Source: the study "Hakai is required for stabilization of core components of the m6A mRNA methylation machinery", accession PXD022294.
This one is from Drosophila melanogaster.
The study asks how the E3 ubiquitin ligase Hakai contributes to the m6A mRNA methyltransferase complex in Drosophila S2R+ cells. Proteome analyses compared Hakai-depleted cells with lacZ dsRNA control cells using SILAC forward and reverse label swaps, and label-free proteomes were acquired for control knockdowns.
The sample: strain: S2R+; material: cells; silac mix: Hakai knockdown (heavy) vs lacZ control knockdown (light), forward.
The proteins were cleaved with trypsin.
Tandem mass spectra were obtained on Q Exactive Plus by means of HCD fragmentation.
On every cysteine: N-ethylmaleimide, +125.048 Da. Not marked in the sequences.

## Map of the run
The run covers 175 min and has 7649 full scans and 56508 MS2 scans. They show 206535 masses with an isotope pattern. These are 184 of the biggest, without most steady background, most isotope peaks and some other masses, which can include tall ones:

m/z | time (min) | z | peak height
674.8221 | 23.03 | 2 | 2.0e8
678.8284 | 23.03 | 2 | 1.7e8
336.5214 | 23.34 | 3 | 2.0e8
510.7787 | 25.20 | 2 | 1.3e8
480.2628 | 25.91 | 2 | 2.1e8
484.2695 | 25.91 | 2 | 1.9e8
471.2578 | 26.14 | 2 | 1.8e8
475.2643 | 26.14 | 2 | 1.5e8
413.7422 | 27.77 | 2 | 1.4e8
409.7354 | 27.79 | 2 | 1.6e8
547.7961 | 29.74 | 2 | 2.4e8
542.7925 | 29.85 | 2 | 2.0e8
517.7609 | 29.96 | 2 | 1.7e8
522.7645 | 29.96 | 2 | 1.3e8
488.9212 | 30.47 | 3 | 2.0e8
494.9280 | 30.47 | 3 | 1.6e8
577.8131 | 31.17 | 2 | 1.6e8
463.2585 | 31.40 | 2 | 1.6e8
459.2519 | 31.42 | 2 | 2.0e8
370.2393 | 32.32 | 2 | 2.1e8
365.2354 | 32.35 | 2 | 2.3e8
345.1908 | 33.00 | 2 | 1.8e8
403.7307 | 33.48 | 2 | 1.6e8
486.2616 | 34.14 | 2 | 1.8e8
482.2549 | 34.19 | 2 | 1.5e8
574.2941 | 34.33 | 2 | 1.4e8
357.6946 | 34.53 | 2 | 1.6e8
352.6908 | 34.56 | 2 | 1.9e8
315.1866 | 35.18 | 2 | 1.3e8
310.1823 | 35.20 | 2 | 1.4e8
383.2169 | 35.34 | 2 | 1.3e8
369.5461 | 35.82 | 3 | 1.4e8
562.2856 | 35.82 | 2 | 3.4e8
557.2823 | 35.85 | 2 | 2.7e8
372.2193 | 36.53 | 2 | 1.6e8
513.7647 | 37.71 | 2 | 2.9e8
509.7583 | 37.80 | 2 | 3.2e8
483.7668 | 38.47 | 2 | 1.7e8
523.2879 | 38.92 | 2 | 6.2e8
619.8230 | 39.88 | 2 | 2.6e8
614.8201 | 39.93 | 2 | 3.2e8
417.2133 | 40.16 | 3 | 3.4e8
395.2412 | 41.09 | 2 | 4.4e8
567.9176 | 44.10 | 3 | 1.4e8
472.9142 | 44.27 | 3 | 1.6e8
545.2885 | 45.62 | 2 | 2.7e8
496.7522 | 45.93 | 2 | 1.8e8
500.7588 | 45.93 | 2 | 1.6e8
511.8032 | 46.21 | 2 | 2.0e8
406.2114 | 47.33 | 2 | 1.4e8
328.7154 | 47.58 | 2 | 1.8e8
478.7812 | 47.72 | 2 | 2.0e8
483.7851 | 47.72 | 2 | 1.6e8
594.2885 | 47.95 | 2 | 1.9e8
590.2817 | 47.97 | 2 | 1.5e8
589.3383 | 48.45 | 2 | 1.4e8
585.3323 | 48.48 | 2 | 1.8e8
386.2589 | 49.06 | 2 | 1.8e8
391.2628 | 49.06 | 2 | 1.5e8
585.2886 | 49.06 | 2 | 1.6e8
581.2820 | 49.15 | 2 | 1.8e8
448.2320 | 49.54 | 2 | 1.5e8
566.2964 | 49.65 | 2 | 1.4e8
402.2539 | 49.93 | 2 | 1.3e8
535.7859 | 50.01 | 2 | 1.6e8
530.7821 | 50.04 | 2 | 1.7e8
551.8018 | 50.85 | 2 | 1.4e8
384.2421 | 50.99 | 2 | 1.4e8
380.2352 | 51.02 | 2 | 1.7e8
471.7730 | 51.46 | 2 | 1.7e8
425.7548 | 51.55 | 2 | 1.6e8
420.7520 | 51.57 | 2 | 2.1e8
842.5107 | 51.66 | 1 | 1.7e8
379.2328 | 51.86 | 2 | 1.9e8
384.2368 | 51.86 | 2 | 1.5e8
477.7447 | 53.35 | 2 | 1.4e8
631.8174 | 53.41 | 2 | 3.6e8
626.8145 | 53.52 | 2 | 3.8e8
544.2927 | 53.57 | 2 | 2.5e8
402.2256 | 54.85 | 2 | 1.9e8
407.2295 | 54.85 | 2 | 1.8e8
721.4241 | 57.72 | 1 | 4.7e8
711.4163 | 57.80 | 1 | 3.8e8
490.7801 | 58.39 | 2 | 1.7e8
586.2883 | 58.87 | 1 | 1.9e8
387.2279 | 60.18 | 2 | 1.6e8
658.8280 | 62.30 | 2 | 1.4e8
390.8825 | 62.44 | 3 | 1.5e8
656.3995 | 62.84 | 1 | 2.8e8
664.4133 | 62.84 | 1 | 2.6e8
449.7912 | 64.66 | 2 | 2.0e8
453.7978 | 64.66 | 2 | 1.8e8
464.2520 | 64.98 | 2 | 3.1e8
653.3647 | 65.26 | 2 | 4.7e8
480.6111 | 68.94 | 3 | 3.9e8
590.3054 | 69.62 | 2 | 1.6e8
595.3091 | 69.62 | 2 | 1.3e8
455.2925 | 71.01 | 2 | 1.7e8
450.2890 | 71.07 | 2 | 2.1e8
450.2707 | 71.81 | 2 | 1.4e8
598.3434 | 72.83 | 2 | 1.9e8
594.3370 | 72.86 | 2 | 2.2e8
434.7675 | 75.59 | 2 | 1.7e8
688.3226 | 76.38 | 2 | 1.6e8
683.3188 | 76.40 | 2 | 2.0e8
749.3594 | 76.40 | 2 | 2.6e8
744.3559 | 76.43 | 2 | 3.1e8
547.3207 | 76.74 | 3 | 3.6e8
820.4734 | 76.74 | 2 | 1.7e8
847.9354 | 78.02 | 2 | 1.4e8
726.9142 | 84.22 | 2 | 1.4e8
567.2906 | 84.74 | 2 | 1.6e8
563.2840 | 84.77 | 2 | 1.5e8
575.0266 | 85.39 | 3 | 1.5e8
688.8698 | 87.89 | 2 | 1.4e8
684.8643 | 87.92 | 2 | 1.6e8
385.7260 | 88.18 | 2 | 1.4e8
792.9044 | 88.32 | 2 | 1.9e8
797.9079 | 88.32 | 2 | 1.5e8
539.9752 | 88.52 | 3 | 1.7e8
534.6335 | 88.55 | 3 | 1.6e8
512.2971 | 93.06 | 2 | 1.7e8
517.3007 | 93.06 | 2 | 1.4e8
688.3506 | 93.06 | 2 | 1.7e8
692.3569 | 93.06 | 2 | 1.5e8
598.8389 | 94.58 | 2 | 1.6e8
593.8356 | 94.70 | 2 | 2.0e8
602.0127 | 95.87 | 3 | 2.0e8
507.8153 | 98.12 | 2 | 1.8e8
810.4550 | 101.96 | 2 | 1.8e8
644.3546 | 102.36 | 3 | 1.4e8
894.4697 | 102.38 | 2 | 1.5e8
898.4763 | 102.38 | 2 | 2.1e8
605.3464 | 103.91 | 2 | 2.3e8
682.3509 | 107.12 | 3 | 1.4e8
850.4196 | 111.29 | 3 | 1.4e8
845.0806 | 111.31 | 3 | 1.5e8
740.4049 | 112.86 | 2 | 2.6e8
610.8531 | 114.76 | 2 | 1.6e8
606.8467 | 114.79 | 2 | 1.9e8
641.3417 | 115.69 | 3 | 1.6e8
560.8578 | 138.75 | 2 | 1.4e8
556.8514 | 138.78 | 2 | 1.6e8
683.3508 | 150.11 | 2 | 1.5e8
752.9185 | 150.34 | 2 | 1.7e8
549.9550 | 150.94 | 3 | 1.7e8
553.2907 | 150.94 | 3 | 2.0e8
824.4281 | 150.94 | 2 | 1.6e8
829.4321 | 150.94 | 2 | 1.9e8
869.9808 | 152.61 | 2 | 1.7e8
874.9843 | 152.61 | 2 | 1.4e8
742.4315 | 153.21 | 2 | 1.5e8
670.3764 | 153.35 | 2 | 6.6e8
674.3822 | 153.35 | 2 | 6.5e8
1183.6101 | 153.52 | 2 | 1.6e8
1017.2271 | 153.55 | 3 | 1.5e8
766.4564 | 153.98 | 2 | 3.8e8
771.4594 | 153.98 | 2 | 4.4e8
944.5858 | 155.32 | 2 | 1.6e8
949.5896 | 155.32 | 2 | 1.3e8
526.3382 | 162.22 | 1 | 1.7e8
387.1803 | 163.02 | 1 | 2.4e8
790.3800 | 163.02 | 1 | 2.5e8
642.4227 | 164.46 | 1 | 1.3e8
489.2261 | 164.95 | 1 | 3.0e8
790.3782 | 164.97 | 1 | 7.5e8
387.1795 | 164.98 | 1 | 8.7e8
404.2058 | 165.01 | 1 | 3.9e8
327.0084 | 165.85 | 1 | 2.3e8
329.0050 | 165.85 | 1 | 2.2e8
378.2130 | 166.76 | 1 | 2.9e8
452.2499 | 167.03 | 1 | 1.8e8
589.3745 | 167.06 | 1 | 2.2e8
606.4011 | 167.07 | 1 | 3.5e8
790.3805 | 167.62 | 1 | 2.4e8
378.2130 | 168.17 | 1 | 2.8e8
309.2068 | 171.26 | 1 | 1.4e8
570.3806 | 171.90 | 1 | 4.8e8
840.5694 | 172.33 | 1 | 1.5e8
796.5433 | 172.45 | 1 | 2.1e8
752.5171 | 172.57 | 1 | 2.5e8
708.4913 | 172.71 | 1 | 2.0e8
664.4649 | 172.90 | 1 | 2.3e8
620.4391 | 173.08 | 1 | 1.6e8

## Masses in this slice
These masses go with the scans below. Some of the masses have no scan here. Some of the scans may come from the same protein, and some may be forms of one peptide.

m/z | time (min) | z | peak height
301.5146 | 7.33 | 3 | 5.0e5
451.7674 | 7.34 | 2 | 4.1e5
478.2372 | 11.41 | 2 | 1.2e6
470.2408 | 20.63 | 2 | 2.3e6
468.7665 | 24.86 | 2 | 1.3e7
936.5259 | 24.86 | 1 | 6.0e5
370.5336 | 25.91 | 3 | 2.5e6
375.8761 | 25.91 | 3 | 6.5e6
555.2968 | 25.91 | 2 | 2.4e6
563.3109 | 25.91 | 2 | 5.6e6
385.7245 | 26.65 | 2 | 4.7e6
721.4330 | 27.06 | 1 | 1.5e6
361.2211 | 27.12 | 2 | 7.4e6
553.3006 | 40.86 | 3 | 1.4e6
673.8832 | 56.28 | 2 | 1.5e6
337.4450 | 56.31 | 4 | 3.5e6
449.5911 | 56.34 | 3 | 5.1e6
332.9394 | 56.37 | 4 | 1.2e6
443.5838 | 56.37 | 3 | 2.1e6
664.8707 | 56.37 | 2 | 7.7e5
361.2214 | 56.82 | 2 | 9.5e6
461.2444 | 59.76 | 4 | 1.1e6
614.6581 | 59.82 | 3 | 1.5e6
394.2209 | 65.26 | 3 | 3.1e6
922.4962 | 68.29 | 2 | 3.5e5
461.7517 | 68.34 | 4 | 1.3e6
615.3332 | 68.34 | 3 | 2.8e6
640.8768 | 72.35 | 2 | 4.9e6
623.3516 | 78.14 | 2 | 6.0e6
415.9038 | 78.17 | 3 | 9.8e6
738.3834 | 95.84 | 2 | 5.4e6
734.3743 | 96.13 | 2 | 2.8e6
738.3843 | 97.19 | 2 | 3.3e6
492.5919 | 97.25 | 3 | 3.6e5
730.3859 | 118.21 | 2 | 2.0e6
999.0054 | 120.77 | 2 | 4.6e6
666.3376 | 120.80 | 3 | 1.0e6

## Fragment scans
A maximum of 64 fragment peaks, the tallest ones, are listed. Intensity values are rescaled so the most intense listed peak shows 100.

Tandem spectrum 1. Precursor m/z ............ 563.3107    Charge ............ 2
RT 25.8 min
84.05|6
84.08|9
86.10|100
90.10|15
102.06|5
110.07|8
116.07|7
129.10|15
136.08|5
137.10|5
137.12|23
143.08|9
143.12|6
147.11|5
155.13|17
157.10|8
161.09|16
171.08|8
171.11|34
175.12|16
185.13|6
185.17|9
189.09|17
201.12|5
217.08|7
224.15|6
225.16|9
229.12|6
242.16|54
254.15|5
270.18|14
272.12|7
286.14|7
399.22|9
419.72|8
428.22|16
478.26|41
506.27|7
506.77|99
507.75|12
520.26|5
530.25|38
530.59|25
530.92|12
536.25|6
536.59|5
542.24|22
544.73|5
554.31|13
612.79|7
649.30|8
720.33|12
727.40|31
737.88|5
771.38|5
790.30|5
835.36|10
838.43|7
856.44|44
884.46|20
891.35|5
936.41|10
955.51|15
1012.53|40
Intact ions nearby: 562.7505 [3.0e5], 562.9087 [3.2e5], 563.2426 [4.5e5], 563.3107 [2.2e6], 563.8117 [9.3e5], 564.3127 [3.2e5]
Fragment ions:
155.13 → y1 +K[Label:13C(6)15N(2)]
242.16 → y2 +S
428.22 → y4 +GE
727.40 → y6 +YK[Label:13C(6)15N(2)]
856.44 → y7 +E
955.51 → y8 +V
478.26 → y8 2+
1012.53 → y9 +G
506.77 → y9 2+
171.11 → b2 +IG
270.18 → b3 +V
399.22 → b4 +E
884.46 → b8
137.12 → y1-H2O
224.15 → y2-H2O
838.43 → y7-H2O
419.72 → y7-H2O 2+
143.12 → a2
554.31 → p-H2O 2+
129.10 → internal-GV-CO
157.10 → internal-GV
189.09 → internal-ES-CO
201.12 → internal-VE-CO
217.08 → internal-ES
229.12 → internal-VE
286.14 → internal-GVE
84.05 → imm E-H2O
86.10 → imm L/I
102.06 → imm E
136.08 → imm Y
Candidate sequences:
1) IGVEYK[Label:13C(6)15N(2)]GESK[Label:13C(6)15N(2)] (prob. 99%)

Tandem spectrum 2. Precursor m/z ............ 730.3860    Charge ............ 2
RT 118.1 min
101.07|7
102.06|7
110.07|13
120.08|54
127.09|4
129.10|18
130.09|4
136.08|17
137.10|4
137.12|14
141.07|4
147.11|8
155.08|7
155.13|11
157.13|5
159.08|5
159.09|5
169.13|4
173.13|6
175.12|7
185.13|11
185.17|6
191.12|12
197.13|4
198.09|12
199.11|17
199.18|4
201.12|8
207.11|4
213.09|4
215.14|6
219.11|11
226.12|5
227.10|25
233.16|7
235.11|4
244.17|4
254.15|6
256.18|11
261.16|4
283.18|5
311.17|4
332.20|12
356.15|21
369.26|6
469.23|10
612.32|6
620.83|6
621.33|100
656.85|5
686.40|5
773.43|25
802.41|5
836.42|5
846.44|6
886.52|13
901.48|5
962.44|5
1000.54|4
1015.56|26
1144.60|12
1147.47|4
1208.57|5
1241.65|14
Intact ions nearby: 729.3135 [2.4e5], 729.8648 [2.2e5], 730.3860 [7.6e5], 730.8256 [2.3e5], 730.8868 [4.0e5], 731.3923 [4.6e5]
Fragment ions:
155.13 → y1 +K[Label:13C(6)15N(2)]
256.18 → y2 +T
369.26 → y3 +L
686.40 → y6 +SMV
773.43 → y7 +S
886.52 → y8 +I
1015.56 → y9 +E
1144.60 → y10 +E
1241.65 → y11 +P
621.33 → y11 2+
656.85 → y12 2+ +A
219.11 → b2 +FA
137.12 → y1-H2O
612.32 → y11-H2O 2+
191.12 → a2
173.13 → internal-IS-CO
197.13 → internal-LT-H2O
199.11 → internal-PE-CO
201.12 → internal-IS
215.14 → internal-LT
227.10 → internal-PE
356.15 → internal-PEE
469.23 → internal-PEEI
102.06 → imm E
120.08 → imm F
Candidate sequences:
1) FAPEEISSMVLTK[Label:13C(6)15N(2)] (prob. 99%)

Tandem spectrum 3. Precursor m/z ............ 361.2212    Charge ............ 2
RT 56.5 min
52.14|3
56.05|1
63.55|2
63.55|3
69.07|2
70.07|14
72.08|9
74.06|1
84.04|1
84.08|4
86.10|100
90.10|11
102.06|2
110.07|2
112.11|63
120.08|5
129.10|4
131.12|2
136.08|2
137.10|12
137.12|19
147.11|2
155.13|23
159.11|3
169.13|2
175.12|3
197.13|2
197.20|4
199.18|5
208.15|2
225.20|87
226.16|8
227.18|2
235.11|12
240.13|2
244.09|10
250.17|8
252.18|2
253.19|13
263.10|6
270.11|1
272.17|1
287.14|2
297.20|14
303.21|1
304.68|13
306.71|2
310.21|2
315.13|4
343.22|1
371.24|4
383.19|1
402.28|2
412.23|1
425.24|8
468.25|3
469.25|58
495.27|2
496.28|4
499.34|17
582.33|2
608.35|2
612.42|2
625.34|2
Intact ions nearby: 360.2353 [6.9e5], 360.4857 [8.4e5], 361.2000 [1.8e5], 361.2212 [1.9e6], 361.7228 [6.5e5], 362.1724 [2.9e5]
Fragment ions: none made
Candidate sequences: unknown

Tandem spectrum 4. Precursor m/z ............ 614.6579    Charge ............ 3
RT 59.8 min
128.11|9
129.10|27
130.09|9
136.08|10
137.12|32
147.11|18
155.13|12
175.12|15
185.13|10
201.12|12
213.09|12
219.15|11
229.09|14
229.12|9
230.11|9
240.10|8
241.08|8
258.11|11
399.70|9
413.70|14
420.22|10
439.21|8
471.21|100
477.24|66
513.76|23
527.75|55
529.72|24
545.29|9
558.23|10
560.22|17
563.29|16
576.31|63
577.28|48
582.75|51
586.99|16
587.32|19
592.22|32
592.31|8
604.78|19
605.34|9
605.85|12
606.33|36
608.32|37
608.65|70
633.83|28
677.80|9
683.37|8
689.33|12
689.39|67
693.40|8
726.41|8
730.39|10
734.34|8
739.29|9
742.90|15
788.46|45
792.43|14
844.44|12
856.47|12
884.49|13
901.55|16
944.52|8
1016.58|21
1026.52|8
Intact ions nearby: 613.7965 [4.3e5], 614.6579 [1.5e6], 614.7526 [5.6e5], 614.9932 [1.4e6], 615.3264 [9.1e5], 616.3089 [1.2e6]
Fragment ions:
175.12 → y1 +R
420.22 → y4 +GST
477.24 → y5 +G
576.31 → y6 +V
689.39 → y7 +L
788.46 → y8 +V
901.55 → y9 +I
1016.58 → y10 +D
726.41 → y14 2+
689.33 → b6
413.70 → b7 2+ +H
471.21 → b8 2+ +D
527.75 → b9 2+ +I
577.28 → b10 2+ +V
633.83 → b11 2+ +L
683.37 → b12 2+ +V
558.23 → b5-H2O
608.65 → p-H2O 3+
201.12 → internal-DI-CO
229.12 → internal-DI
Candidate sequences:
1) M[Oxidation]DKGQIHDIVLVGGSTR (prob. 99%)

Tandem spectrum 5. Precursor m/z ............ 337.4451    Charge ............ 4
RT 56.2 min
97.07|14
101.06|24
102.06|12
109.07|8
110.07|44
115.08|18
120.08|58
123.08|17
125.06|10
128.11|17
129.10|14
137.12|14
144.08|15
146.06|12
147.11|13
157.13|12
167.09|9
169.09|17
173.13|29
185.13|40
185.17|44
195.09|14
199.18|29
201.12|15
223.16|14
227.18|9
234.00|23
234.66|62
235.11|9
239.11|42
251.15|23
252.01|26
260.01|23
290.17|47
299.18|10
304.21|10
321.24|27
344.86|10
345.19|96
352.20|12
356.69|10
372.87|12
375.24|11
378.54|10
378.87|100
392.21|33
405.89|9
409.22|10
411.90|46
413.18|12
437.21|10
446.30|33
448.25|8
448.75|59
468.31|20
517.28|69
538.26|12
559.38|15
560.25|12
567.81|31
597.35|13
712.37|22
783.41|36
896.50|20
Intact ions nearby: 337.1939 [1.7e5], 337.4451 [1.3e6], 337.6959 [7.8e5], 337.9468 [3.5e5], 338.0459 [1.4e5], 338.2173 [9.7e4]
Fragment ions:
185.13 → y1 +R[Label:13C(6)15N(4)]
321.24 → y2 +K[Label:13C(6)15N(2)]
468.31 → y3 +F
234.66 → y3 2+
597.35 → y4 +E
299.18 → y4 2+
712.37 → y5 +D
356.69 → y5 2+
783.41 → y6 +A
392.21 → y6 2+
896.50 → y7 +L
448.75 → y7 2+
517.28 → y8 2+ +H
345.19 → y8 3+
567.81 → y9 2+ +T
378.87 → y9 3+
411.90 → y10 3+ +V
304.21 → y2-NH3
290.17 → y4-H2O 2+
185.17 → a2
173.13 → internal-VT-CO
201.12 → internal-VT
223.16 → internal-HL-CO
239.11 → internal-TH
251.15 → internal-HL
352.20 → internal-THL
437.21 → internal-HLAD
102.06 → imm E
110.07 → imm H
120.08 → imm F
Candidate sequences:
1) LVTHLADEFK[Label:13C(6)15N(2)]R[Label:13C(6)15N(4)] (prob. 99%)

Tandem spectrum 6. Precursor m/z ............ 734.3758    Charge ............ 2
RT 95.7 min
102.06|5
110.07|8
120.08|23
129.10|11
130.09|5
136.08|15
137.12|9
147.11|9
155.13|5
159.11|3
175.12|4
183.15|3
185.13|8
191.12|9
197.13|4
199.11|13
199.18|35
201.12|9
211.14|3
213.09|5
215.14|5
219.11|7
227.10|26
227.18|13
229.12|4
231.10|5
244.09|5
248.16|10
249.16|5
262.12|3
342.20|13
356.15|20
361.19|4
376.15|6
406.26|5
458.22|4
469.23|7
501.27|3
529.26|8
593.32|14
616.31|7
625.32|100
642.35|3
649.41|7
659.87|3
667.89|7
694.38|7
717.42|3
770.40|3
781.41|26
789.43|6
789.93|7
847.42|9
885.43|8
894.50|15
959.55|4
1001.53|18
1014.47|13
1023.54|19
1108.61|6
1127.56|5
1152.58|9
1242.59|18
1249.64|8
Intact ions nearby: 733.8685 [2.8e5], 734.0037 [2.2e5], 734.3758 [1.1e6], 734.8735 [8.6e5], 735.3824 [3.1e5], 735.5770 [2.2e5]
Compared with scan 2, this peptide measures about 7.98 Da heavier. Shared peaks include scan 2's b2. Shifted by that mass: that scan's y6 to 694.38, y7 to 781.41, y8 to 894.50, y9 to 1023.54, y10 to 1152.58.
Fragment ions:
147.11 → y1 +K
248.16 → y2 +T
694.38 → y6
781.41 → y7 +S
894.50 → y8 +I
1023.54 → y9 +E
1152.58 → y10 +E
1249.64 → y11 +P
625.32 → y11 2+
219.11 → b2 +FA
129.10 → y1-H2O
130.09 → y1-NH3
717.42 → y7-CH4SO
959.55 → y9-CH4SO
593.32 → y11-CH4SO 2+
616.31 → y11-H2O 2+
191.12 → a2
356.15 → internal-PEE
469.23 → internal-PEEI
102.06 → imm E
120.08 → imm F
Candidate sequences:
1) FAPEEISSM[Oxidation]VLTK (prob. 99%)

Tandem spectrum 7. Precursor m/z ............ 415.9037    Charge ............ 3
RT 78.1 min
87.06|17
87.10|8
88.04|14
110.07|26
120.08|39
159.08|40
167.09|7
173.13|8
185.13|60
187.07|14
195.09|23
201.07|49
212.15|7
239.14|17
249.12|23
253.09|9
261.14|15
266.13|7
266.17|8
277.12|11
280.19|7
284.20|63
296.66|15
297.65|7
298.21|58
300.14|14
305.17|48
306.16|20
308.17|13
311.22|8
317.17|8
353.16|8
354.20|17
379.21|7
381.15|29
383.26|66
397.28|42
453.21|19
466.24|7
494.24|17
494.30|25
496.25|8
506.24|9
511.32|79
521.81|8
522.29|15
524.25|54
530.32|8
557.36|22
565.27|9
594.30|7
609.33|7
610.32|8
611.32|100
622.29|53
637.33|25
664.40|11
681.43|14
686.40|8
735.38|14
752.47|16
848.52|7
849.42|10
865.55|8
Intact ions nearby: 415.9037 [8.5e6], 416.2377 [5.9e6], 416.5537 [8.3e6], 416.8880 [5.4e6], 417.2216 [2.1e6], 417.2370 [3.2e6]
Fragment ions:
185.13 → y1 +R[Label:13C(6)15N(4)]
298.21 → y2 +L
397.28 → y3 +V
511.32 → y4 +N
681.43 → y6 +GL
752.47 → y7 +A
865.55 → y8 +I
530.32 → y10 2+ +GH
187.07 → b2 +DA
381.15 → b4 +GH
494.24 → b5 +I
565.27 → b6 +A
622.29 → b7 +G
735.38 → b8 +L
849.42 → b9 +N
494.30 → y4-NH3
664.40 → y6-NH3
848.52 → y8-NH3
521.81 → y10-NH3 2+
522.29 → b11-H2O 2+
88.04 → a1
159.08 → a2
353.16 → a4
466.24 → a5
594.30 → a7
167.09 → internal-GH-CO
195.09 → internal-GH
266.13 → internal-AGH
308.17 → internal-GHI
379.21 → internal-AGHI
87.06 → imm N
110.07 → imm H
Candidate sequences:
1) DAGHIAGLNVLR[Label:13C(6)15N(4)] (prob. 99%)

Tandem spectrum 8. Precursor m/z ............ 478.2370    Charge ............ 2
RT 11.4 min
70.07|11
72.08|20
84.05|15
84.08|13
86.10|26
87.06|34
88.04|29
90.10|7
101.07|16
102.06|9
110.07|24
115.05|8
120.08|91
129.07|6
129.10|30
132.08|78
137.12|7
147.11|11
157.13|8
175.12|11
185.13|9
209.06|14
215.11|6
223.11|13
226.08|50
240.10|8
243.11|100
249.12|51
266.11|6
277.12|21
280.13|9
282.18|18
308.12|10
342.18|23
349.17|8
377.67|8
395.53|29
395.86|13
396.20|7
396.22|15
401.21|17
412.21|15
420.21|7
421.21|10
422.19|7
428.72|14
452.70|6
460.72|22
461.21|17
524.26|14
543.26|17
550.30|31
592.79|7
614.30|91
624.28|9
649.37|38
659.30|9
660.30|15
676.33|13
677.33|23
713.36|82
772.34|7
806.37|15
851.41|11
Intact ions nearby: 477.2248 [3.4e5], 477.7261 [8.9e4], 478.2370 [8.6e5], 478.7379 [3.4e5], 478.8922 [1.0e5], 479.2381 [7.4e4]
Fragment ions:
185.13 → y1 +R[Label:13C(6)15N(4)]
282.18 → y2 +P
396.22 → y3 +N
543.26 → y4 +M[Oxidation]
614.30 → y5 +A
713.36 → y6 +V
421.21 → y7 2+ +Q
243.11 → b2 +NQ
342.18 → b3 +V
550.30 → y5-CH4SO
649.37 → y6-CH4SO
226.08 → b2-NH3
87.06 → a1
215.11 → a2
70.07 → imm P
72.08 → imm V
84.05 → imm Q-NH3
101.07 → imm Q
Candidate sequences:
1) NQVAM[Oxidation]NPR[Label:13C(6)15N(4)] (prob. 99%)

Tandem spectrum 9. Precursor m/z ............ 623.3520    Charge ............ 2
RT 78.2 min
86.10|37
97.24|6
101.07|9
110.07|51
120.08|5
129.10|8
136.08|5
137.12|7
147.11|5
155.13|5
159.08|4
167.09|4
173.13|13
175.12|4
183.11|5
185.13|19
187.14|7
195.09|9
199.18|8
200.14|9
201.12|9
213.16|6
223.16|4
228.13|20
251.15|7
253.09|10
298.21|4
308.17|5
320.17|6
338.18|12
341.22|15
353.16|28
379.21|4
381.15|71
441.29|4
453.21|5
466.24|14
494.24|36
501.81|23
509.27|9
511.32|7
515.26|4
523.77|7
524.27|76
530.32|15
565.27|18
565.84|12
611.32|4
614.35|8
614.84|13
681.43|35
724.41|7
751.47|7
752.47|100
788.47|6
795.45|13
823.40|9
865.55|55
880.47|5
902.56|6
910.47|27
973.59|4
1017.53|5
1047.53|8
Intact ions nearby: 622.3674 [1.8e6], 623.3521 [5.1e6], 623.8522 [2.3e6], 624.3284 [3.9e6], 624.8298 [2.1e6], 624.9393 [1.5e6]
Same neutral mass as scan 7, in a different charge state and at about the same time. The peaks in common include scan 7's b6, y1, y2, y4, y6, y7, y8 and y10 2+.
Fragment ions:
185.13 → y1 +R[Label:13C(6)15N(4)]
298.21 → y2 +L
511.32 → y4 +NV
681.43 → y6 +GL
341.22 → y6 2+
752.47 → y7 +A
865.55 → y8 +I
501.81 → y9 2+ +H
530.32 → y10 2+ +G
565.84 → y11 2+ +A
381.15 → b4
494.24 → b5 +I
565.27 → b6 +A
159.08 → a2
353.16 → a4
466.24 → a5
614.84 → p-NH3 2+
167.09 → internal-GH-CO
195.09 → internal-GH
200.14 → internal-LN-CO
213.16 → internal-VL
223.16 → internal-HI-CO
228.13 → internal-LN
251.15 → internal-HI
308.17 → internal-GHI
379.21 → internal-AGHI
86.10 → imm L/I
110.07 → imm H
Candidate sequences:
1) DAGHIAGLNVLR[Label:13C(6)15N(4)] (prob. 99%)

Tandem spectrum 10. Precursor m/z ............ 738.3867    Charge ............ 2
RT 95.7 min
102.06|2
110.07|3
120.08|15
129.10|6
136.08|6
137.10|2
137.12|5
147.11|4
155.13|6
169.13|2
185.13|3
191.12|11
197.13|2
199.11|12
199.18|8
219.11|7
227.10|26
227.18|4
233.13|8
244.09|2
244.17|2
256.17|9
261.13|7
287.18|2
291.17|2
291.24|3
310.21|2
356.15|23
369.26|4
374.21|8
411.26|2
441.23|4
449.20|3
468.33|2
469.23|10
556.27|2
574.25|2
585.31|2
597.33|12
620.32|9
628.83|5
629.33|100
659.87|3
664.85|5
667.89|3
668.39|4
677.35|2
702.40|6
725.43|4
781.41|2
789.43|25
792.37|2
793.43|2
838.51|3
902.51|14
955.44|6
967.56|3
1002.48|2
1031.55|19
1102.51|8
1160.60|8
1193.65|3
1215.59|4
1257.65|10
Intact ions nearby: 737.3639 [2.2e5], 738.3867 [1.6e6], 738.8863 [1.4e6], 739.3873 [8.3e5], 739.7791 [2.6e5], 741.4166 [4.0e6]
Relative to scan 6, the neutral mass is about 8.02 Da heavier. Shared peaks include scan 6's b2. Moved by the same mass: scan 6's y2 to 256.17, y6 to 702.40, y7 to 789.43, y8 to 902.51, y9 to 1031.55.
Fragment ions:
155.13 → y1 +K[Label:13C(6)15N(2)]
256.17 → y2 +T
369.26 → y3 +L
468.33 → y4 +V
702.40 → y6 +SM[Oxidation]
789.43 → y7 +S
902.51 → y8 +I
1031.55 → y9 +E
1160.60 → y10 +E
1257.65 → y11 +P
629.33 → y11 2+
664.85 → y12 2+ +A
219.11 → b2 +FA
574.25 → b5 +PEE
137.12 → y1-H2O
725.43 → y7-CH4SO
838.51 → y8-CH4SO
967.56 → y9-CH4SO
1193.65 → y11-CH4SO
597.33 → y11-CH4SO 2+
620.32 → y11-H2O 2+
191.12 → a2
199.11 → internal-PE-CO
227.10 → internal-PE
356.15 → internal-PEE
469.23 → internal-PEEI
556.27 → internal-PEEIS
102.06 → imm E
120.08 → imm F
Candidate sequences:
1) FAPEEISSM[Oxidation]VLTK[Label:13C(6)15N(2)] (prob. 90%)

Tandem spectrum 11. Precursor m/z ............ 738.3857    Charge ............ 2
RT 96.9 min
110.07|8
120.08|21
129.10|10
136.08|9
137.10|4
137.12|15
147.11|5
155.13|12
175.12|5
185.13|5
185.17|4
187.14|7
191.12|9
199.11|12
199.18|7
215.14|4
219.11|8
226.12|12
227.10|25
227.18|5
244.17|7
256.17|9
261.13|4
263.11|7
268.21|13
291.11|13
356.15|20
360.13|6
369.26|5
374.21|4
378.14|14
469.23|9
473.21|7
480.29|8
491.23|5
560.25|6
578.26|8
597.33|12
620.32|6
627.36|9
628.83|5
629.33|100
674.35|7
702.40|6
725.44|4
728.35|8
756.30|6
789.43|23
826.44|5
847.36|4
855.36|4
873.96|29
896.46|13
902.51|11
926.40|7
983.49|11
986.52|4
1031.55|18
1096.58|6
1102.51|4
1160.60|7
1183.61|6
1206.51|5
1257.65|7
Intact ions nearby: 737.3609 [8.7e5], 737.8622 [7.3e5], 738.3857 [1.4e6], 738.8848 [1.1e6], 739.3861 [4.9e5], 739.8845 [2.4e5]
Same precursor as scan 10. The peaks in common include that scan's y3, y6, y7, y8, y9, y10, y11 and y11 2+.
Fragment ions:
155.13 → y1 +K[Label:13C(6)15N(2)]
256.17 → y2 +T
369.26 → y3 +L
702.40 → y6 +SM[Oxidation]V
789.43 → y7 +S
902.51 → y8 +I
1031.55 → y9 +E
1160.60 → y10 +E
1257.65 → y11 +P
629.33 → y11 2+
219.11 → b2 +FA
137.12 → y1-H2O
597.33 → y11-CH4SO 2+
620.32 → y11-H2O 2+
191.12 → a2
356.15 → internal-PEE
469.23 → internal-PEEI
120.08 → imm F
Candidate sequences:
1) FAPEEISSM[Oxidation]VLTK[Label:13C(6)15N(2)] (prob. 99%)

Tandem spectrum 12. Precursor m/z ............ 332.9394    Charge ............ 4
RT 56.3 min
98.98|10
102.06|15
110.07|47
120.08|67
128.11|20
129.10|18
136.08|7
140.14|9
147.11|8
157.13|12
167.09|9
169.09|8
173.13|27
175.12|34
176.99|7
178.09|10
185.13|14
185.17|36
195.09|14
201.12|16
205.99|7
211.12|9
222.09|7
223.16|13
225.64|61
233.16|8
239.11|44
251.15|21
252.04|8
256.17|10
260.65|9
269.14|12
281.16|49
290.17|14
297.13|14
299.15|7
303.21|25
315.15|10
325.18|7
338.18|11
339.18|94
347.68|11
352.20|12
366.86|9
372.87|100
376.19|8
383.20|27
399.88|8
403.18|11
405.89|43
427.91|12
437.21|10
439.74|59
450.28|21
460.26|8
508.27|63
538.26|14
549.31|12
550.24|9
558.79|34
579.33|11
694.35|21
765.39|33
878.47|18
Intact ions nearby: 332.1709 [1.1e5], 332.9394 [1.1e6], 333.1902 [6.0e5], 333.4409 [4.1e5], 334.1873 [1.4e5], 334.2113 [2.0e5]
Against scan 5, this peptide measures about 18.02 Da lighter. Shifted by that mass, divided by the ion's charge: scan 5's y2 to 303.21, y3 to 450.28, y3 2+ to 225.64, y4 to 579.33, y4 2+ to 290.17.
Fragment ions:
175.12 → y1 +R
303.21 → y2 +K
450.28 → y3 +F
225.64 → y3 2+
579.33 → y4 +E
290.17 → y4 2+
694.35 → y5 +D
347.68 → y5 2+
765.39 → y6 +A
383.20 → y6 2+
878.47 → y7 +L
439.74 → y7 2+
508.27 → y8 2+ +H
339.18 → y8 3+
558.79 → y9 2+ +T
372.87 → y9 3+
405.89 → y10 3+ +V
281.16 → y4-H2O 2+
185.17 → a2
157.13 → internal-LA-CO
173.13 → internal-VT-CO
185.13 → internal-LA
201.12 → internal-VT
211.12 → internal-TH-CO
223.16 → internal-HL-CO
239.11 → internal-TH
251.15 → internal-HL
338.18 → internal-VTH
352.20 → internal-THL
437.21 → internal-HLAD
102.06 → imm E
110.07 → imm H
120.08 → imm F
Candidate sequences:
1) LVTHLADEFKR (prob. 99%)

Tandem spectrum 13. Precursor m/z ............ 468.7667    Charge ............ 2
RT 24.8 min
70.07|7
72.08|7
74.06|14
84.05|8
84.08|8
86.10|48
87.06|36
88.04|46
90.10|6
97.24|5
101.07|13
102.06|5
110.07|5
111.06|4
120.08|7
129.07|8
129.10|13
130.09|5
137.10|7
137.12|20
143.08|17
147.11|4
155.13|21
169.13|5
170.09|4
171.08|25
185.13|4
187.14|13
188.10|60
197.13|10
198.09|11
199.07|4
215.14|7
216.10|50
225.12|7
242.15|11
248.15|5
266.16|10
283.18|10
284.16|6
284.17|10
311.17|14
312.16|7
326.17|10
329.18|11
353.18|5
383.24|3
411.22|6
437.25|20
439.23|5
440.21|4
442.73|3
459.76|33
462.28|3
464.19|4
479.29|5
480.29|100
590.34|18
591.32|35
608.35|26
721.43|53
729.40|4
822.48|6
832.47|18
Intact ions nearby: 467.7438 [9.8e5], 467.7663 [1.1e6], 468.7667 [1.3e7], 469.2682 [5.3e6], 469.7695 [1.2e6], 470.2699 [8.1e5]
Fragment ions:
155.13 → y1 +K[Label:13C(6)15N(2)]
284.17 → y2 +E
383.24 → y3 +V
480.29 → y4 +P
608.35 → y5 +Q
721.43 → y6 +L
822.48 → y7 +T
216.10 → b2 +NT
329.18 → b3 +L
137.12 → y1-H2O
266.16 → y2-H2O
462.28 → y4-H2O
590.34 → y5-H2O
591.32 → y5-NH3
198.09 → b2-H2O
199.07 → b2-NH3
311.17 → b3-H2O
312.16 → b3-NH3
439.23 → b4-H2O
440.21 → b4-NH3
87.06 → a1
188.10 → a2
459.76 → p-H2O 2+
169.13 → internal-PV-CO
187.14 → internal-TL-CO
197.13 → internal-PV
215.14 → internal-TL
242.15 → internal-LQ
326.17 → internal-PVE
70.07 → imm P
72.08 → imm V
74.06 → imm T
84.05 → imm E-H2O
86.10 → imm L/I
101.07 → imm Q
102.06 → imm E
Candidate sequences:
1) NTLQPVEK[Label:13C(6)15N(2)] (prob. 99%)

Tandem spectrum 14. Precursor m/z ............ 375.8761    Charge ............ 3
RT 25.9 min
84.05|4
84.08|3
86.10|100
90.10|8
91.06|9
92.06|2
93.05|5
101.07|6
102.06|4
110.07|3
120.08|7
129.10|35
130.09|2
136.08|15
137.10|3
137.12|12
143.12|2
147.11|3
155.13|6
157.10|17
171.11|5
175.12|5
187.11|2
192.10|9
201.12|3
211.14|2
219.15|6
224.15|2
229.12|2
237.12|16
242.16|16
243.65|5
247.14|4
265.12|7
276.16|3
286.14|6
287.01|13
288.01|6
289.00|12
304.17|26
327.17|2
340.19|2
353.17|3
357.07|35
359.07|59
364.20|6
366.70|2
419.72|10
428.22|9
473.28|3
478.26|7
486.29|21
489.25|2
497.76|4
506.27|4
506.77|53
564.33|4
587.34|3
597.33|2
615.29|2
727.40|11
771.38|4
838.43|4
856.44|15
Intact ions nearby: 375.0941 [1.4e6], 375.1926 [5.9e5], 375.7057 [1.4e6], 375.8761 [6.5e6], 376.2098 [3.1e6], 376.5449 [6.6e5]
Same neutral mass as scan 1, at another charge and at about the same time. Shared peaks include that scan's b2, y1, y2, y4, y6, y7, y8 2+ and y9 2+.
Fragment ions:
155.13 → y1 +K[Label:13C(6)15N(2)]
242.16 → y2 +S
428.22 → y4 +GE
564.33 → y5 +K[Label:13C(6)15N(2)]
727.40 → y6 +Y
364.20 → y6 2+
856.44 → y7 +E
478.26 → y8 2+ +V
506.77 → y9 2+ +G
171.11 → b2 +IG
137.12 → y1-H2O
224.15 → y2-H2O
838.43 → y7-H2O
419.72 → y7-H2O 2+
497.76 → y9-H2O 2+
143.12 → a2
129.10 → internal-GV-CO
157.10 → internal-GV
201.12 → internal-VE-CO
229.12 → internal-VE
286.14 → internal-GVE
84.05 → imm E-H2O
86.10 → imm L/I
102.06 → imm E
136.08 → imm Y
Candidate sequences:
1) IGVEYK[Label:13C(6)15N(2)]GESK[Label:13C(6)15N(2)] (prob. 99%)

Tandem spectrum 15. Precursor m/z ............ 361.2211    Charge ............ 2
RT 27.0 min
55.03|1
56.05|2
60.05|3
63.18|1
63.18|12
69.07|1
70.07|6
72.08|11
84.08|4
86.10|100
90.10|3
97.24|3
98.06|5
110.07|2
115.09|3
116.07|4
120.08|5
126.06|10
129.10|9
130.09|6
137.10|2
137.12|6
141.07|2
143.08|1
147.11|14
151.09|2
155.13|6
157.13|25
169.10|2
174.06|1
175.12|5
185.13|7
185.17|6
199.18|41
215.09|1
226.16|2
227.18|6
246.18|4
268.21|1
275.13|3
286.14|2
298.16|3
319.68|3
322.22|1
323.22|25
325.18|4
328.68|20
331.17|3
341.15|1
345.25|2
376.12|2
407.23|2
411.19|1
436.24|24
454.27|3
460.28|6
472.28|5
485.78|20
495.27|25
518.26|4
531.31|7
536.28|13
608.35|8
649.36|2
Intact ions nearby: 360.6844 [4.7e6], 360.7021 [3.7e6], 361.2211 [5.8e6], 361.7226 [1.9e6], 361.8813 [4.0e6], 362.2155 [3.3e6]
Fragment ions:
155.13 → y1 +K[Label:13C(6)15N(2)]
226.16 → y2 +A
323.22 → y3 +P
495.27 → y5 +GD
608.35 → y6 +I
227.18 → b2 +LI
137.12 → y1-H2O
199.18 → a2
169.10 → internal-PA
286.14 → internal-IGD
341.15 → internal-GDPA
70.07 → imm P
86.10 → imm L/I
Candidate sequences:
1) LIGDPAK[Label:13C(6)15N(2)] (prob. 98%)

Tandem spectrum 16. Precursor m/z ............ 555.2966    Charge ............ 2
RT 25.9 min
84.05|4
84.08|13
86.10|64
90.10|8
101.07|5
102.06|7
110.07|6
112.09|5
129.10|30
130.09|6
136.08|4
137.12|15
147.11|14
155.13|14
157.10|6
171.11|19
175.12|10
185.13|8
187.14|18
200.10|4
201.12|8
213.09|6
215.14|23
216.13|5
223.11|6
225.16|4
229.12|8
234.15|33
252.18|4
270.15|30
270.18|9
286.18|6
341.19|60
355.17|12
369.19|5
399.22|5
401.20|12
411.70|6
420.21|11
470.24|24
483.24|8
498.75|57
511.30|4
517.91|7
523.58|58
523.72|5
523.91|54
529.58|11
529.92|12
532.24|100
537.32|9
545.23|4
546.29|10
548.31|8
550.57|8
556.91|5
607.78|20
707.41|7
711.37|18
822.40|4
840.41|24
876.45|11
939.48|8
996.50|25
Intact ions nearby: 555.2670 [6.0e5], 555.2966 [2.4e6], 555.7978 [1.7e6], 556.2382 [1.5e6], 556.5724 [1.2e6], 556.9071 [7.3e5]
Compared with scan 14, the neutral mass is about 16.03 Da lighter. The peaks in common include scan 14's b2. Shifted by that mass, divided by the ion's charge: scan 14's y5 to 548.31, y6 to 711.37, y7 to 840.41, y8 2+ to 470.24, y9 2+ to 498.75.
Fragment ions:
147.11 → y1 +K
234.15 → y2 +S
420.21 → y4 +GE
548.31 → y5 +K
711.37 → y6 +Y
840.41 → y7 +E
939.48 → y8 +V
470.24 → y8 2+
996.50 → y9 +G
498.75 → y9 2+
171.11 → b2 +IG
270.18 → b3 +V
399.22 → b4 +E
876.45 → b8
129.10 → y1-H2O
130.09 → y1-NH3
216.13 → y2-H2O
822.40 → y7-H2O
411.70 → y7-H2O 2+
546.29 → p-H2O 2+
84.05 → imm E-H2O
84.08 → imm K-NH3
86.10 → imm L/I
102.06 → imm E
136.08 → imm Y
Candidate sequences:
1) IGVEYKGESK (prob. 99%)

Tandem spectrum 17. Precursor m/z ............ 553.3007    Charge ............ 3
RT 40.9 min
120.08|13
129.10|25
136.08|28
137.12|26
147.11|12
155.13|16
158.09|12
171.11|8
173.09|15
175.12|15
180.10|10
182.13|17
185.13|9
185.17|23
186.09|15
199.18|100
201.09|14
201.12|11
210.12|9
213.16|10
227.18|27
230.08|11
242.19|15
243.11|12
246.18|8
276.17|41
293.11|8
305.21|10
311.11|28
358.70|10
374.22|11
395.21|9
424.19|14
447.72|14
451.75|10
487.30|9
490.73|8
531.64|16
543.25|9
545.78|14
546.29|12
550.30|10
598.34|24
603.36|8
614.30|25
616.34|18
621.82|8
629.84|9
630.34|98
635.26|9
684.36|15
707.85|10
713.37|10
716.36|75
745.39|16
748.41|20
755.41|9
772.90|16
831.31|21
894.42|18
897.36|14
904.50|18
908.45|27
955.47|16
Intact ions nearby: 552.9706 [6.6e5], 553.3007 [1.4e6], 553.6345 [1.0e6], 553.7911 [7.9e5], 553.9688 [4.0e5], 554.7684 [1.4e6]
Relative to scan 8, this peptide measures about 702.42 Da heavier. Shared peaks include scan 8's y1, y4, y5 and y6.
Fragment ions:
185.13 → y1 +R[Label:13C(6)15N(4)]
543.25 → y4 +M[Oxidation]NP
614.30 → y5 +A
713.37 → y6 +V
955.47 → y8 +NQ
546.29 → y9 2+ +K[Label:13C(6)15N(2)]
630.34 → y11 2+ +PA
716.36 → y13 2+ +GD
772.90 → y14 2+ +I
227.18 → b2 +LI
550.30 → y5-CH4SO
598.34 → y11-CH4SO 2+
621.82 → y11-NH3 2+
684.36 → y13-CH4SO 2+
707.85 → y13-NH3 2+
199.18 → a2
305.21 → internal-PAK[Label:13C(6)15N(2)]
Candidate sequences:
1) LIGDPAK[Label:13C(6)15N(2)]NQVAM[Oxidation]NPR[Label:13C(6)15N(4)] (prob. 99%)

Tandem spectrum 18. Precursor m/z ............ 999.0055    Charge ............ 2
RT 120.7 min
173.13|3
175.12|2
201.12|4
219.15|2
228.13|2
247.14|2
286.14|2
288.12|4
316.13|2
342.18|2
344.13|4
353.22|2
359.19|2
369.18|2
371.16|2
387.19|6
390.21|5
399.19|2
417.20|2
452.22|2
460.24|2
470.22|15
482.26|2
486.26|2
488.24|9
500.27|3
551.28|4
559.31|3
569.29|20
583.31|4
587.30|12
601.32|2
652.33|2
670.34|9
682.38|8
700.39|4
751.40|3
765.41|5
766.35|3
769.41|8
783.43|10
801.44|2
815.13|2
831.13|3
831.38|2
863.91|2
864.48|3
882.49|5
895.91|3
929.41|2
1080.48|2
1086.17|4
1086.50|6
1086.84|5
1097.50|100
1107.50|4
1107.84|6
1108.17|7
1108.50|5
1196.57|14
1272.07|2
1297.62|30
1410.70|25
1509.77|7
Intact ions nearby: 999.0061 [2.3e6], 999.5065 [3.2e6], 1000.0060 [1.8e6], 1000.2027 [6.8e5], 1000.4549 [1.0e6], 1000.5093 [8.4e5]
Fragment ions:
175.12 → y1 +R
390.21 → y3 +SQ
766.35 → y6 +FND
929.41 → y7 +Y
1097.50 → y9 +PA
1196.57 → y10 +V
1297.62 → y11 +T
1410.70 → y12 +I
1509.77 → y13 +V
201.12 → b2 +SI
417.20 → b4 +TD
488.24 → b5 +A
587.30 → b6 +V
700.39 → b7 +I
801.44 → b8 +T
1080.48 → y9-NH3
399.19 → b4-H2O
470.22 → b5-H2O
569.29 → b6-H2O
682.38 → b7-H2O
783.43 → b8-H2O
882.49 → b9-H2O
173.13 → a2
460.24 → a5
559.31 → a6
286.14 → internal-DAV
288.12 → internal-TDA
387.19 → internal-TDAV
Candidate sequences:
1) SITDAVITVPAYFNDSQR (prob. 99%)

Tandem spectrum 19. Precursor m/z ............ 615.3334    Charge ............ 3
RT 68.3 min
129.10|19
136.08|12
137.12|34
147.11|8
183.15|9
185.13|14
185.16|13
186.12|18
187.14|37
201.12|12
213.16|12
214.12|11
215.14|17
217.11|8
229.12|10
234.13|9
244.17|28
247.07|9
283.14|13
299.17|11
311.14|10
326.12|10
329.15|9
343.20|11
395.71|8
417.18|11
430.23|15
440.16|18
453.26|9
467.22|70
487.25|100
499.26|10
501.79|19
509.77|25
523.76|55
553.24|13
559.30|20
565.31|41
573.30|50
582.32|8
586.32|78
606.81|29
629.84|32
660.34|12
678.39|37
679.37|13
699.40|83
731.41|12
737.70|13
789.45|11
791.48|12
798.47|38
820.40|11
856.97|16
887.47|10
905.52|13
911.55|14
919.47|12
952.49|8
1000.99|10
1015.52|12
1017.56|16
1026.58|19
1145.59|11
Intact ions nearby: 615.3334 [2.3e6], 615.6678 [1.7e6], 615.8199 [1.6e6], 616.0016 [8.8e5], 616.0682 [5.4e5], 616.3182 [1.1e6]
Fragment ions:
185.13 → y1 +R[Label:13C(6)15N(4)]
430.23 → y4 +GST
487.25 → y5 +G
586.32 → y6 +V
699.40 → y7 +L
798.47 → y8 +V
911.55 → y9 +I
1026.58 → y10 +D
582.32 → y11 2+ +H
731.41 → y14 2+ +GQI
856.97 → y16 2+ +DK[Label:13C(6)15N(2)]
247.07 → b2 +MD
467.22 → b8 2+
523.76 → b9 2+ +I
1145.59 → b10 +V
573.30 → b10 2+
629.84 → b11 2+ +L
679.37 → b12 2+ +V
185.16 → internal-IV-CO
201.12 → internal-DI-CO
213.16 → internal-IV
214.12 → internal-VGG
229.12 → internal-DI
299.17 → internal-GQI
Candidate sequences:
1) MDK[Label:13C(6)15N(2)]GQIHDIVLVGGSTR[Label:13C(6)15N(4)] (prob. 99%)

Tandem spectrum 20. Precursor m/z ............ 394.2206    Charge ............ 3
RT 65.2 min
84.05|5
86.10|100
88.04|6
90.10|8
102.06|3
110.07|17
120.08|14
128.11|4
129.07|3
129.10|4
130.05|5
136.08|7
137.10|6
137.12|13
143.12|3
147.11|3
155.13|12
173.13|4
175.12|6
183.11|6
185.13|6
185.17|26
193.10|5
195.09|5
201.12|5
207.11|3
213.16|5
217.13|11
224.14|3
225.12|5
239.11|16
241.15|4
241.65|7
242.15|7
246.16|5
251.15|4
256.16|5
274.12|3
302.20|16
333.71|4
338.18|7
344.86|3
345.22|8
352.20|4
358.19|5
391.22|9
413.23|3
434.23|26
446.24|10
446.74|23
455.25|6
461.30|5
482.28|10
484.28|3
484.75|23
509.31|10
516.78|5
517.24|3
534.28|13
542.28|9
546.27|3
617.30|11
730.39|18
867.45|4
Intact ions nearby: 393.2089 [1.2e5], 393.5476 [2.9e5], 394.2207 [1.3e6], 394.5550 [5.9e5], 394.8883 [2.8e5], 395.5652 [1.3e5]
Relative to scan 12, this peptide measures about 148.09 Da lighter. Shifted by that mass: that scan's y2 to 155.13 (y1 here), y3 to 302.20 (y2 here), y5 to 546.27 (y4 here), y6 to 617.30 (y5 here), y7 to 730.39 (y6 here).
Fragment ions:
155.13 → y1 +K[Label:13C(6)15N(2)]
302.20 → y2 +F
546.27 → y4 +DE
617.30 → y5 +A
730.39 → y6 +L
867.45 → y7 +H
434.23 → y7 2+
484.75 → y8 2+ +T
534.28 → y9 2+ +V
213.16 → b2 +LV
137.12 → y1-H2O
413.23 → y3-H2O
217.13 → b4-H2O 2+
185.17 → a2
173.13 → internal-VT-CO
183.11 → internal-VT-H2O
185.13 → internal-LA
201.12 → internal-VT
239.11 → internal-TH
251.15 → internal-HL
338.18 → internal-VTH
352.20 → internal-THL
84.05 → imm E-H2O
86.10 → imm L/I
88.04 → imm D
102.06 → imm E
110.07 → imm H
120.08 → imm F
Candidate sequences:
1) LVTHLADEFK[Label:13C(6)15N(2)] (prob. 99%)

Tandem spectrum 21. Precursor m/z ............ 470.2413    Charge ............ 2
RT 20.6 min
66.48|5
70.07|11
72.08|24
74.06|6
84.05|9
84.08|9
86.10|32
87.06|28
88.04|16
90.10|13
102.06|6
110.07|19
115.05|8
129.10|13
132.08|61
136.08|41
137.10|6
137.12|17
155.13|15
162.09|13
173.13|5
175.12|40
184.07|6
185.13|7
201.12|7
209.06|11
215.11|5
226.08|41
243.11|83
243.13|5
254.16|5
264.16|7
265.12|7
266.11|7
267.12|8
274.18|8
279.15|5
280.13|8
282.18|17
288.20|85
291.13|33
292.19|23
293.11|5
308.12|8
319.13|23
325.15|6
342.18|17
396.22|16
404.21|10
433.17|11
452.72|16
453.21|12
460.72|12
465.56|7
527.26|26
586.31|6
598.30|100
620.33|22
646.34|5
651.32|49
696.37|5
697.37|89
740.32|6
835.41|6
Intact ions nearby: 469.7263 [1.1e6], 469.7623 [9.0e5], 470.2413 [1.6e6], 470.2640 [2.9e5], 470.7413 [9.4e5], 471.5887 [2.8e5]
Compared with scan 8, this peptide measures about 15.99 Da lighter. The peaks in common include that scan's b2, b3, y1, y2 and y3. Moved by the same mass: scan 8's y4 to 527.26, y5 to 598.30, y6 to 697.37.
Fragment ions:
185.13 → y1 +R[Label:13C(6)15N(4)]
282.18 → y2 +P
396.22 → y3 +N
527.26 → y4 +M
598.30 → y5 +A
697.37 → y6 +V
243.11 → b2 +NQ
342.18 → b3 +V
226.08 → b2-NH3
325.15 → b3-NH3
87.06 → a1
215.11 → a2
70.07 → imm P
72.08 → imm V
84.05 → imm Q-NH3
Candidate sequences:
1) NQVAMNPR[Label:13C(6)15N(4)] (prob. 99%)

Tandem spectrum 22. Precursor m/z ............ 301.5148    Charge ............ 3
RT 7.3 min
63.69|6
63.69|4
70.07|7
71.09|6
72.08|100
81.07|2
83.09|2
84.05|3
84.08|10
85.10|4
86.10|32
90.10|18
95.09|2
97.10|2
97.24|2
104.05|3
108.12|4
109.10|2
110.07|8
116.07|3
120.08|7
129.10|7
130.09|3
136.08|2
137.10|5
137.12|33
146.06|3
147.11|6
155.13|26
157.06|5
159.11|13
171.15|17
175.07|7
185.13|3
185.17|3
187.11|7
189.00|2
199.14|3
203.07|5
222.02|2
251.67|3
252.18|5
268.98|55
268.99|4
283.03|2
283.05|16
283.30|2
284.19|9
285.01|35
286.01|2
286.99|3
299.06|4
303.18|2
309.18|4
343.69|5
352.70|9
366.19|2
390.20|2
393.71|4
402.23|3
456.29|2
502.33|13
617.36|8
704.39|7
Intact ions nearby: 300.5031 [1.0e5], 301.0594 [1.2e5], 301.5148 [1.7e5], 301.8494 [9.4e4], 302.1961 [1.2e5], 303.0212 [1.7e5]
Fragment ions:
155.13 → y1 +K[Label:13C(6)15N(2)]
252.18 → y2 +P
502.33 → y5 +GGK[Label:13C(6)15N(2)]
251.67 → y5 2+
617.36 → y6 +D
309.18 → y6 2+
704.39 → y7 +S
352.70 → y7 2+
402.23 → y8 2+ +V
199.14 → b2 +VV
137.12 → y1-H2O
343.69 → y7-H2O 2+
171.15 → a2
366.19 → internal-DGGK[Label:13C(6)15N(2)]
70.07 → imm P
72.08 → imm V
Candidate sequences:
1) VVSDGGK[Label:13C(6)15N(2)]PK[Label:13C(6)15N(2)] (prob. 99%)

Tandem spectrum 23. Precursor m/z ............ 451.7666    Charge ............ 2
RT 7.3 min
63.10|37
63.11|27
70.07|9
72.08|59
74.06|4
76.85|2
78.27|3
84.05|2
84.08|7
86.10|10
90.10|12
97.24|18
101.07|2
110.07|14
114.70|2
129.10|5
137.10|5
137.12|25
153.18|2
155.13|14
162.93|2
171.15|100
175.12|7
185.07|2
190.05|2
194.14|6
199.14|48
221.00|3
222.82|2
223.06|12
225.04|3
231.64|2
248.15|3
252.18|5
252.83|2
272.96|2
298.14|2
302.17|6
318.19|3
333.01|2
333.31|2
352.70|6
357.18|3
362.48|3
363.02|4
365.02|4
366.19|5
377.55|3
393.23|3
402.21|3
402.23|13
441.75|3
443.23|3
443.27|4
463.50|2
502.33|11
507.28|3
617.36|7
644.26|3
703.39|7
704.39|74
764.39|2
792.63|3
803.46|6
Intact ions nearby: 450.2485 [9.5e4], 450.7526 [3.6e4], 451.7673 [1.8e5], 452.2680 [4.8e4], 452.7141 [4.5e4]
The same neutral mass as scan 22, at another charge and at about the same time. Shared peaks include that scan's b2, y1, y2, y5, y6, y7, y7 2+ and y8 2+.
Fragment ions:
155.13 → y1 +K[Label:13C(6)15N(2)]
252.18 → y2 +P
502.33 → y5 +GGK[Label:13C(6)15N(2)]
617.36 → y6 +D
704.39 → y7 +S
352.70 → y7 2+
803.46 → y8 +V
402.23 → y8 2+
199.14 → b2 +VV
137.12 → y1-H2O
393.23 → y8-H2O 2+
171.15 → a2
194.14 → internal-GK[Label:13C(6)15N(2)]
366.19 → internal-DGGK[Label:13C(6)15N(2)]
70.07 → imm P
72.08 → imm V
Candidate sequences:
1) VVSDGGK[Label:13C(6)15N(2)]PK[Label:13C(6)15N(2)] (prob. 98%)

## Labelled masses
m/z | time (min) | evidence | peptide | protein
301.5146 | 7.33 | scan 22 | VVSDGGK[Label:13C(6)15N(2)]PK[Label:13C(6)15N(2)] | Hsp70Ab (or a close relative)
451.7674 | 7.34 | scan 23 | VVSDGGK[Label:13C(6)15N(2)]PK[Label:13C(6)15N(2)] | Hsp70Ab (or a close relative)
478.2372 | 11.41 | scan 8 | NQVAM[Oxidation]NPR[Label:13C(6)15N(4)] | Hsp70Ab (or a close relative)
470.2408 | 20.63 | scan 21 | NQVAMNPR[Label:13C(6)15N(4)] | Hsp70Ab (or a close relative)
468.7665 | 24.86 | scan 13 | NTLQPVEK[Label:13C(6)15N(2)] | Hsp70Ab (or a close relative)
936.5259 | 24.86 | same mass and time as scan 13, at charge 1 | NTLQPVEK[Label:13C(6)15N(2)] | Hsp70Ab (or a close relative)
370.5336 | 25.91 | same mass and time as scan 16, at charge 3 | IGVEYKGESK | Hsp70Ab (or a close relative)
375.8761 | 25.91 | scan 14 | IGVEYK[Label:13C(6)15N(2)]GESK[Label:13C(6)15N(2)] | Hsp70Ab (or a close relative)
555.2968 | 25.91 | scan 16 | IGVEYKGESK | Hsp70Ab (or a close relative)
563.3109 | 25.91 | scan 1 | IGVEYK[Label:13C(6)15N(2)]GESK[Label:13C(6)15N(2)] | Hsp70Ab (or a close relative)
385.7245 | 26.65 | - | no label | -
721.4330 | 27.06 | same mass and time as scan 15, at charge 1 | LIGDPAK[Label:13C(6)15N(2)] | Hsp70Ab (or a close relative)
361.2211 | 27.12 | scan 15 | LIGDPAK[Label:13C(6)15N(2)] | Hsp70Ab (or a close relative)
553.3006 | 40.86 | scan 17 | LIGDPAK[Label:13C(6)15N(2)]NQVAM[Oxidation]NPR[Label:13C(6)15N(4)] | Hsp70Ab (or a close relative)
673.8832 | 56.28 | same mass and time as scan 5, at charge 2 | LVTHLADEFK[Label:13C(6)15N(2)]R[Label:13C(6)15N(4)] | Hsp70Ab
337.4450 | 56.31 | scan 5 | LVTHLADEFK[Label:13C(6)15N(2)]R[Label:13C(6)15N(4)] | Hsp70Ab
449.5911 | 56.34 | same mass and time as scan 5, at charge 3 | LVTHLADEFK[Label:13C(6)15N(2)]R[Label:13C(6)15N(4)] | Hsp70Ab
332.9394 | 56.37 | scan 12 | LVTHLADEFKR | Hsp70Ab
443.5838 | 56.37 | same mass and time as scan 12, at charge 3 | LVTHLADEFKR | Hsp70Ab
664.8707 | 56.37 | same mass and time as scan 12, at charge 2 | LVTHLADEFKR | Hsp70Ab
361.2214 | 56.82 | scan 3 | no label | -
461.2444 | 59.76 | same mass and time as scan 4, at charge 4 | M[Oxidation]DKGQIHDIVLVGGSTR | Hsp70Ab (or a close relative)
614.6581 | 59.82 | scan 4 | M[Oxidation]DKGQIHDIVLVGGSTR | Hsp70Ab (or a close relative)
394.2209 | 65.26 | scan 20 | LVTHLADEFK[Label:13C(6)15N(2)] | Hsp70Ab
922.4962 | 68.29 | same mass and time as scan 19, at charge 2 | MDK[Label:13C(6)15N(2)]GQIHDIVLVGGSTR[Label:13C(6)15N(4)] | Hsp70Ab (or a close relative)
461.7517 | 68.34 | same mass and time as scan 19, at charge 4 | MDK[Label:13C(6)15N(2)]GQIHDIVLVGGSTR[Label:13C(6)15N(4)] | Hsp70Ab (or a close relative)
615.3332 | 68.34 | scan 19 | MDK[Label:13C(6)15N(2)]GQIHDIVLVGGSTR[Label:13C(6)15N(4)] | Hsp70Ab (or a close relative)
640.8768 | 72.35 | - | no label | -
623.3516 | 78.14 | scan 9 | DAGHIAGLNVLR[Label:13C(6)15N(4)] | Hsp70Ab (or a close relative)
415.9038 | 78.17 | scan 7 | DAGHIAGLNVLR[Label:13C(6)15N(4)] | Hsp70Ab (or a close relative)
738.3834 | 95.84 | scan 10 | FAPEEISSM[Oxidation]VLTK[Label:13C(6)15N(2)] | Hsp70Ab (or a close relative)
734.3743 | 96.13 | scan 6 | FAPEEISSM[Oxidation]VLTK | Hsp70Ab (or a close relative)
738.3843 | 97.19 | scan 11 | FAPEEISSM[Oxidation]VLTK[Label:13C(6)15N(2)] | Hsp70Ab (or a close relative)
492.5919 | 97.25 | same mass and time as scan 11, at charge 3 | FAPEEISSM[Oxidation]VLTK[Label:13C(6)15N(2)] | Hsp70Ab (or a close relative)
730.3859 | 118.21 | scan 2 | FAPEEISSMVLTK[Label:13C(6)15N(2)] | Hsp70Ab (or a close relative)
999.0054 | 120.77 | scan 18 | SITDAVITVPAYFNDSQR | Hsp70Ab (or a close relative)
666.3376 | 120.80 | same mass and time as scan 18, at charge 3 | SITDAVITVPAYFNDSQR | Hsp70Ab (or a close relative)

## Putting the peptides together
- Scans 1, 2, 4, 5, 6, 7, 8, 9, 10, 11, 12, 13, 14, 15, 16, 17, 18, 19, 20, 21, 22 and 23: 12 peptides of Major heat shock 70 kDa protein Ab (Hsp70Ab, P02825). These scans cover residues 47-61, 91-109, 111-123, 135-152, 157-168, 235-245, 310-317 and 324-340 of its 642 residues. 10 of the peptides could also come from a close relative.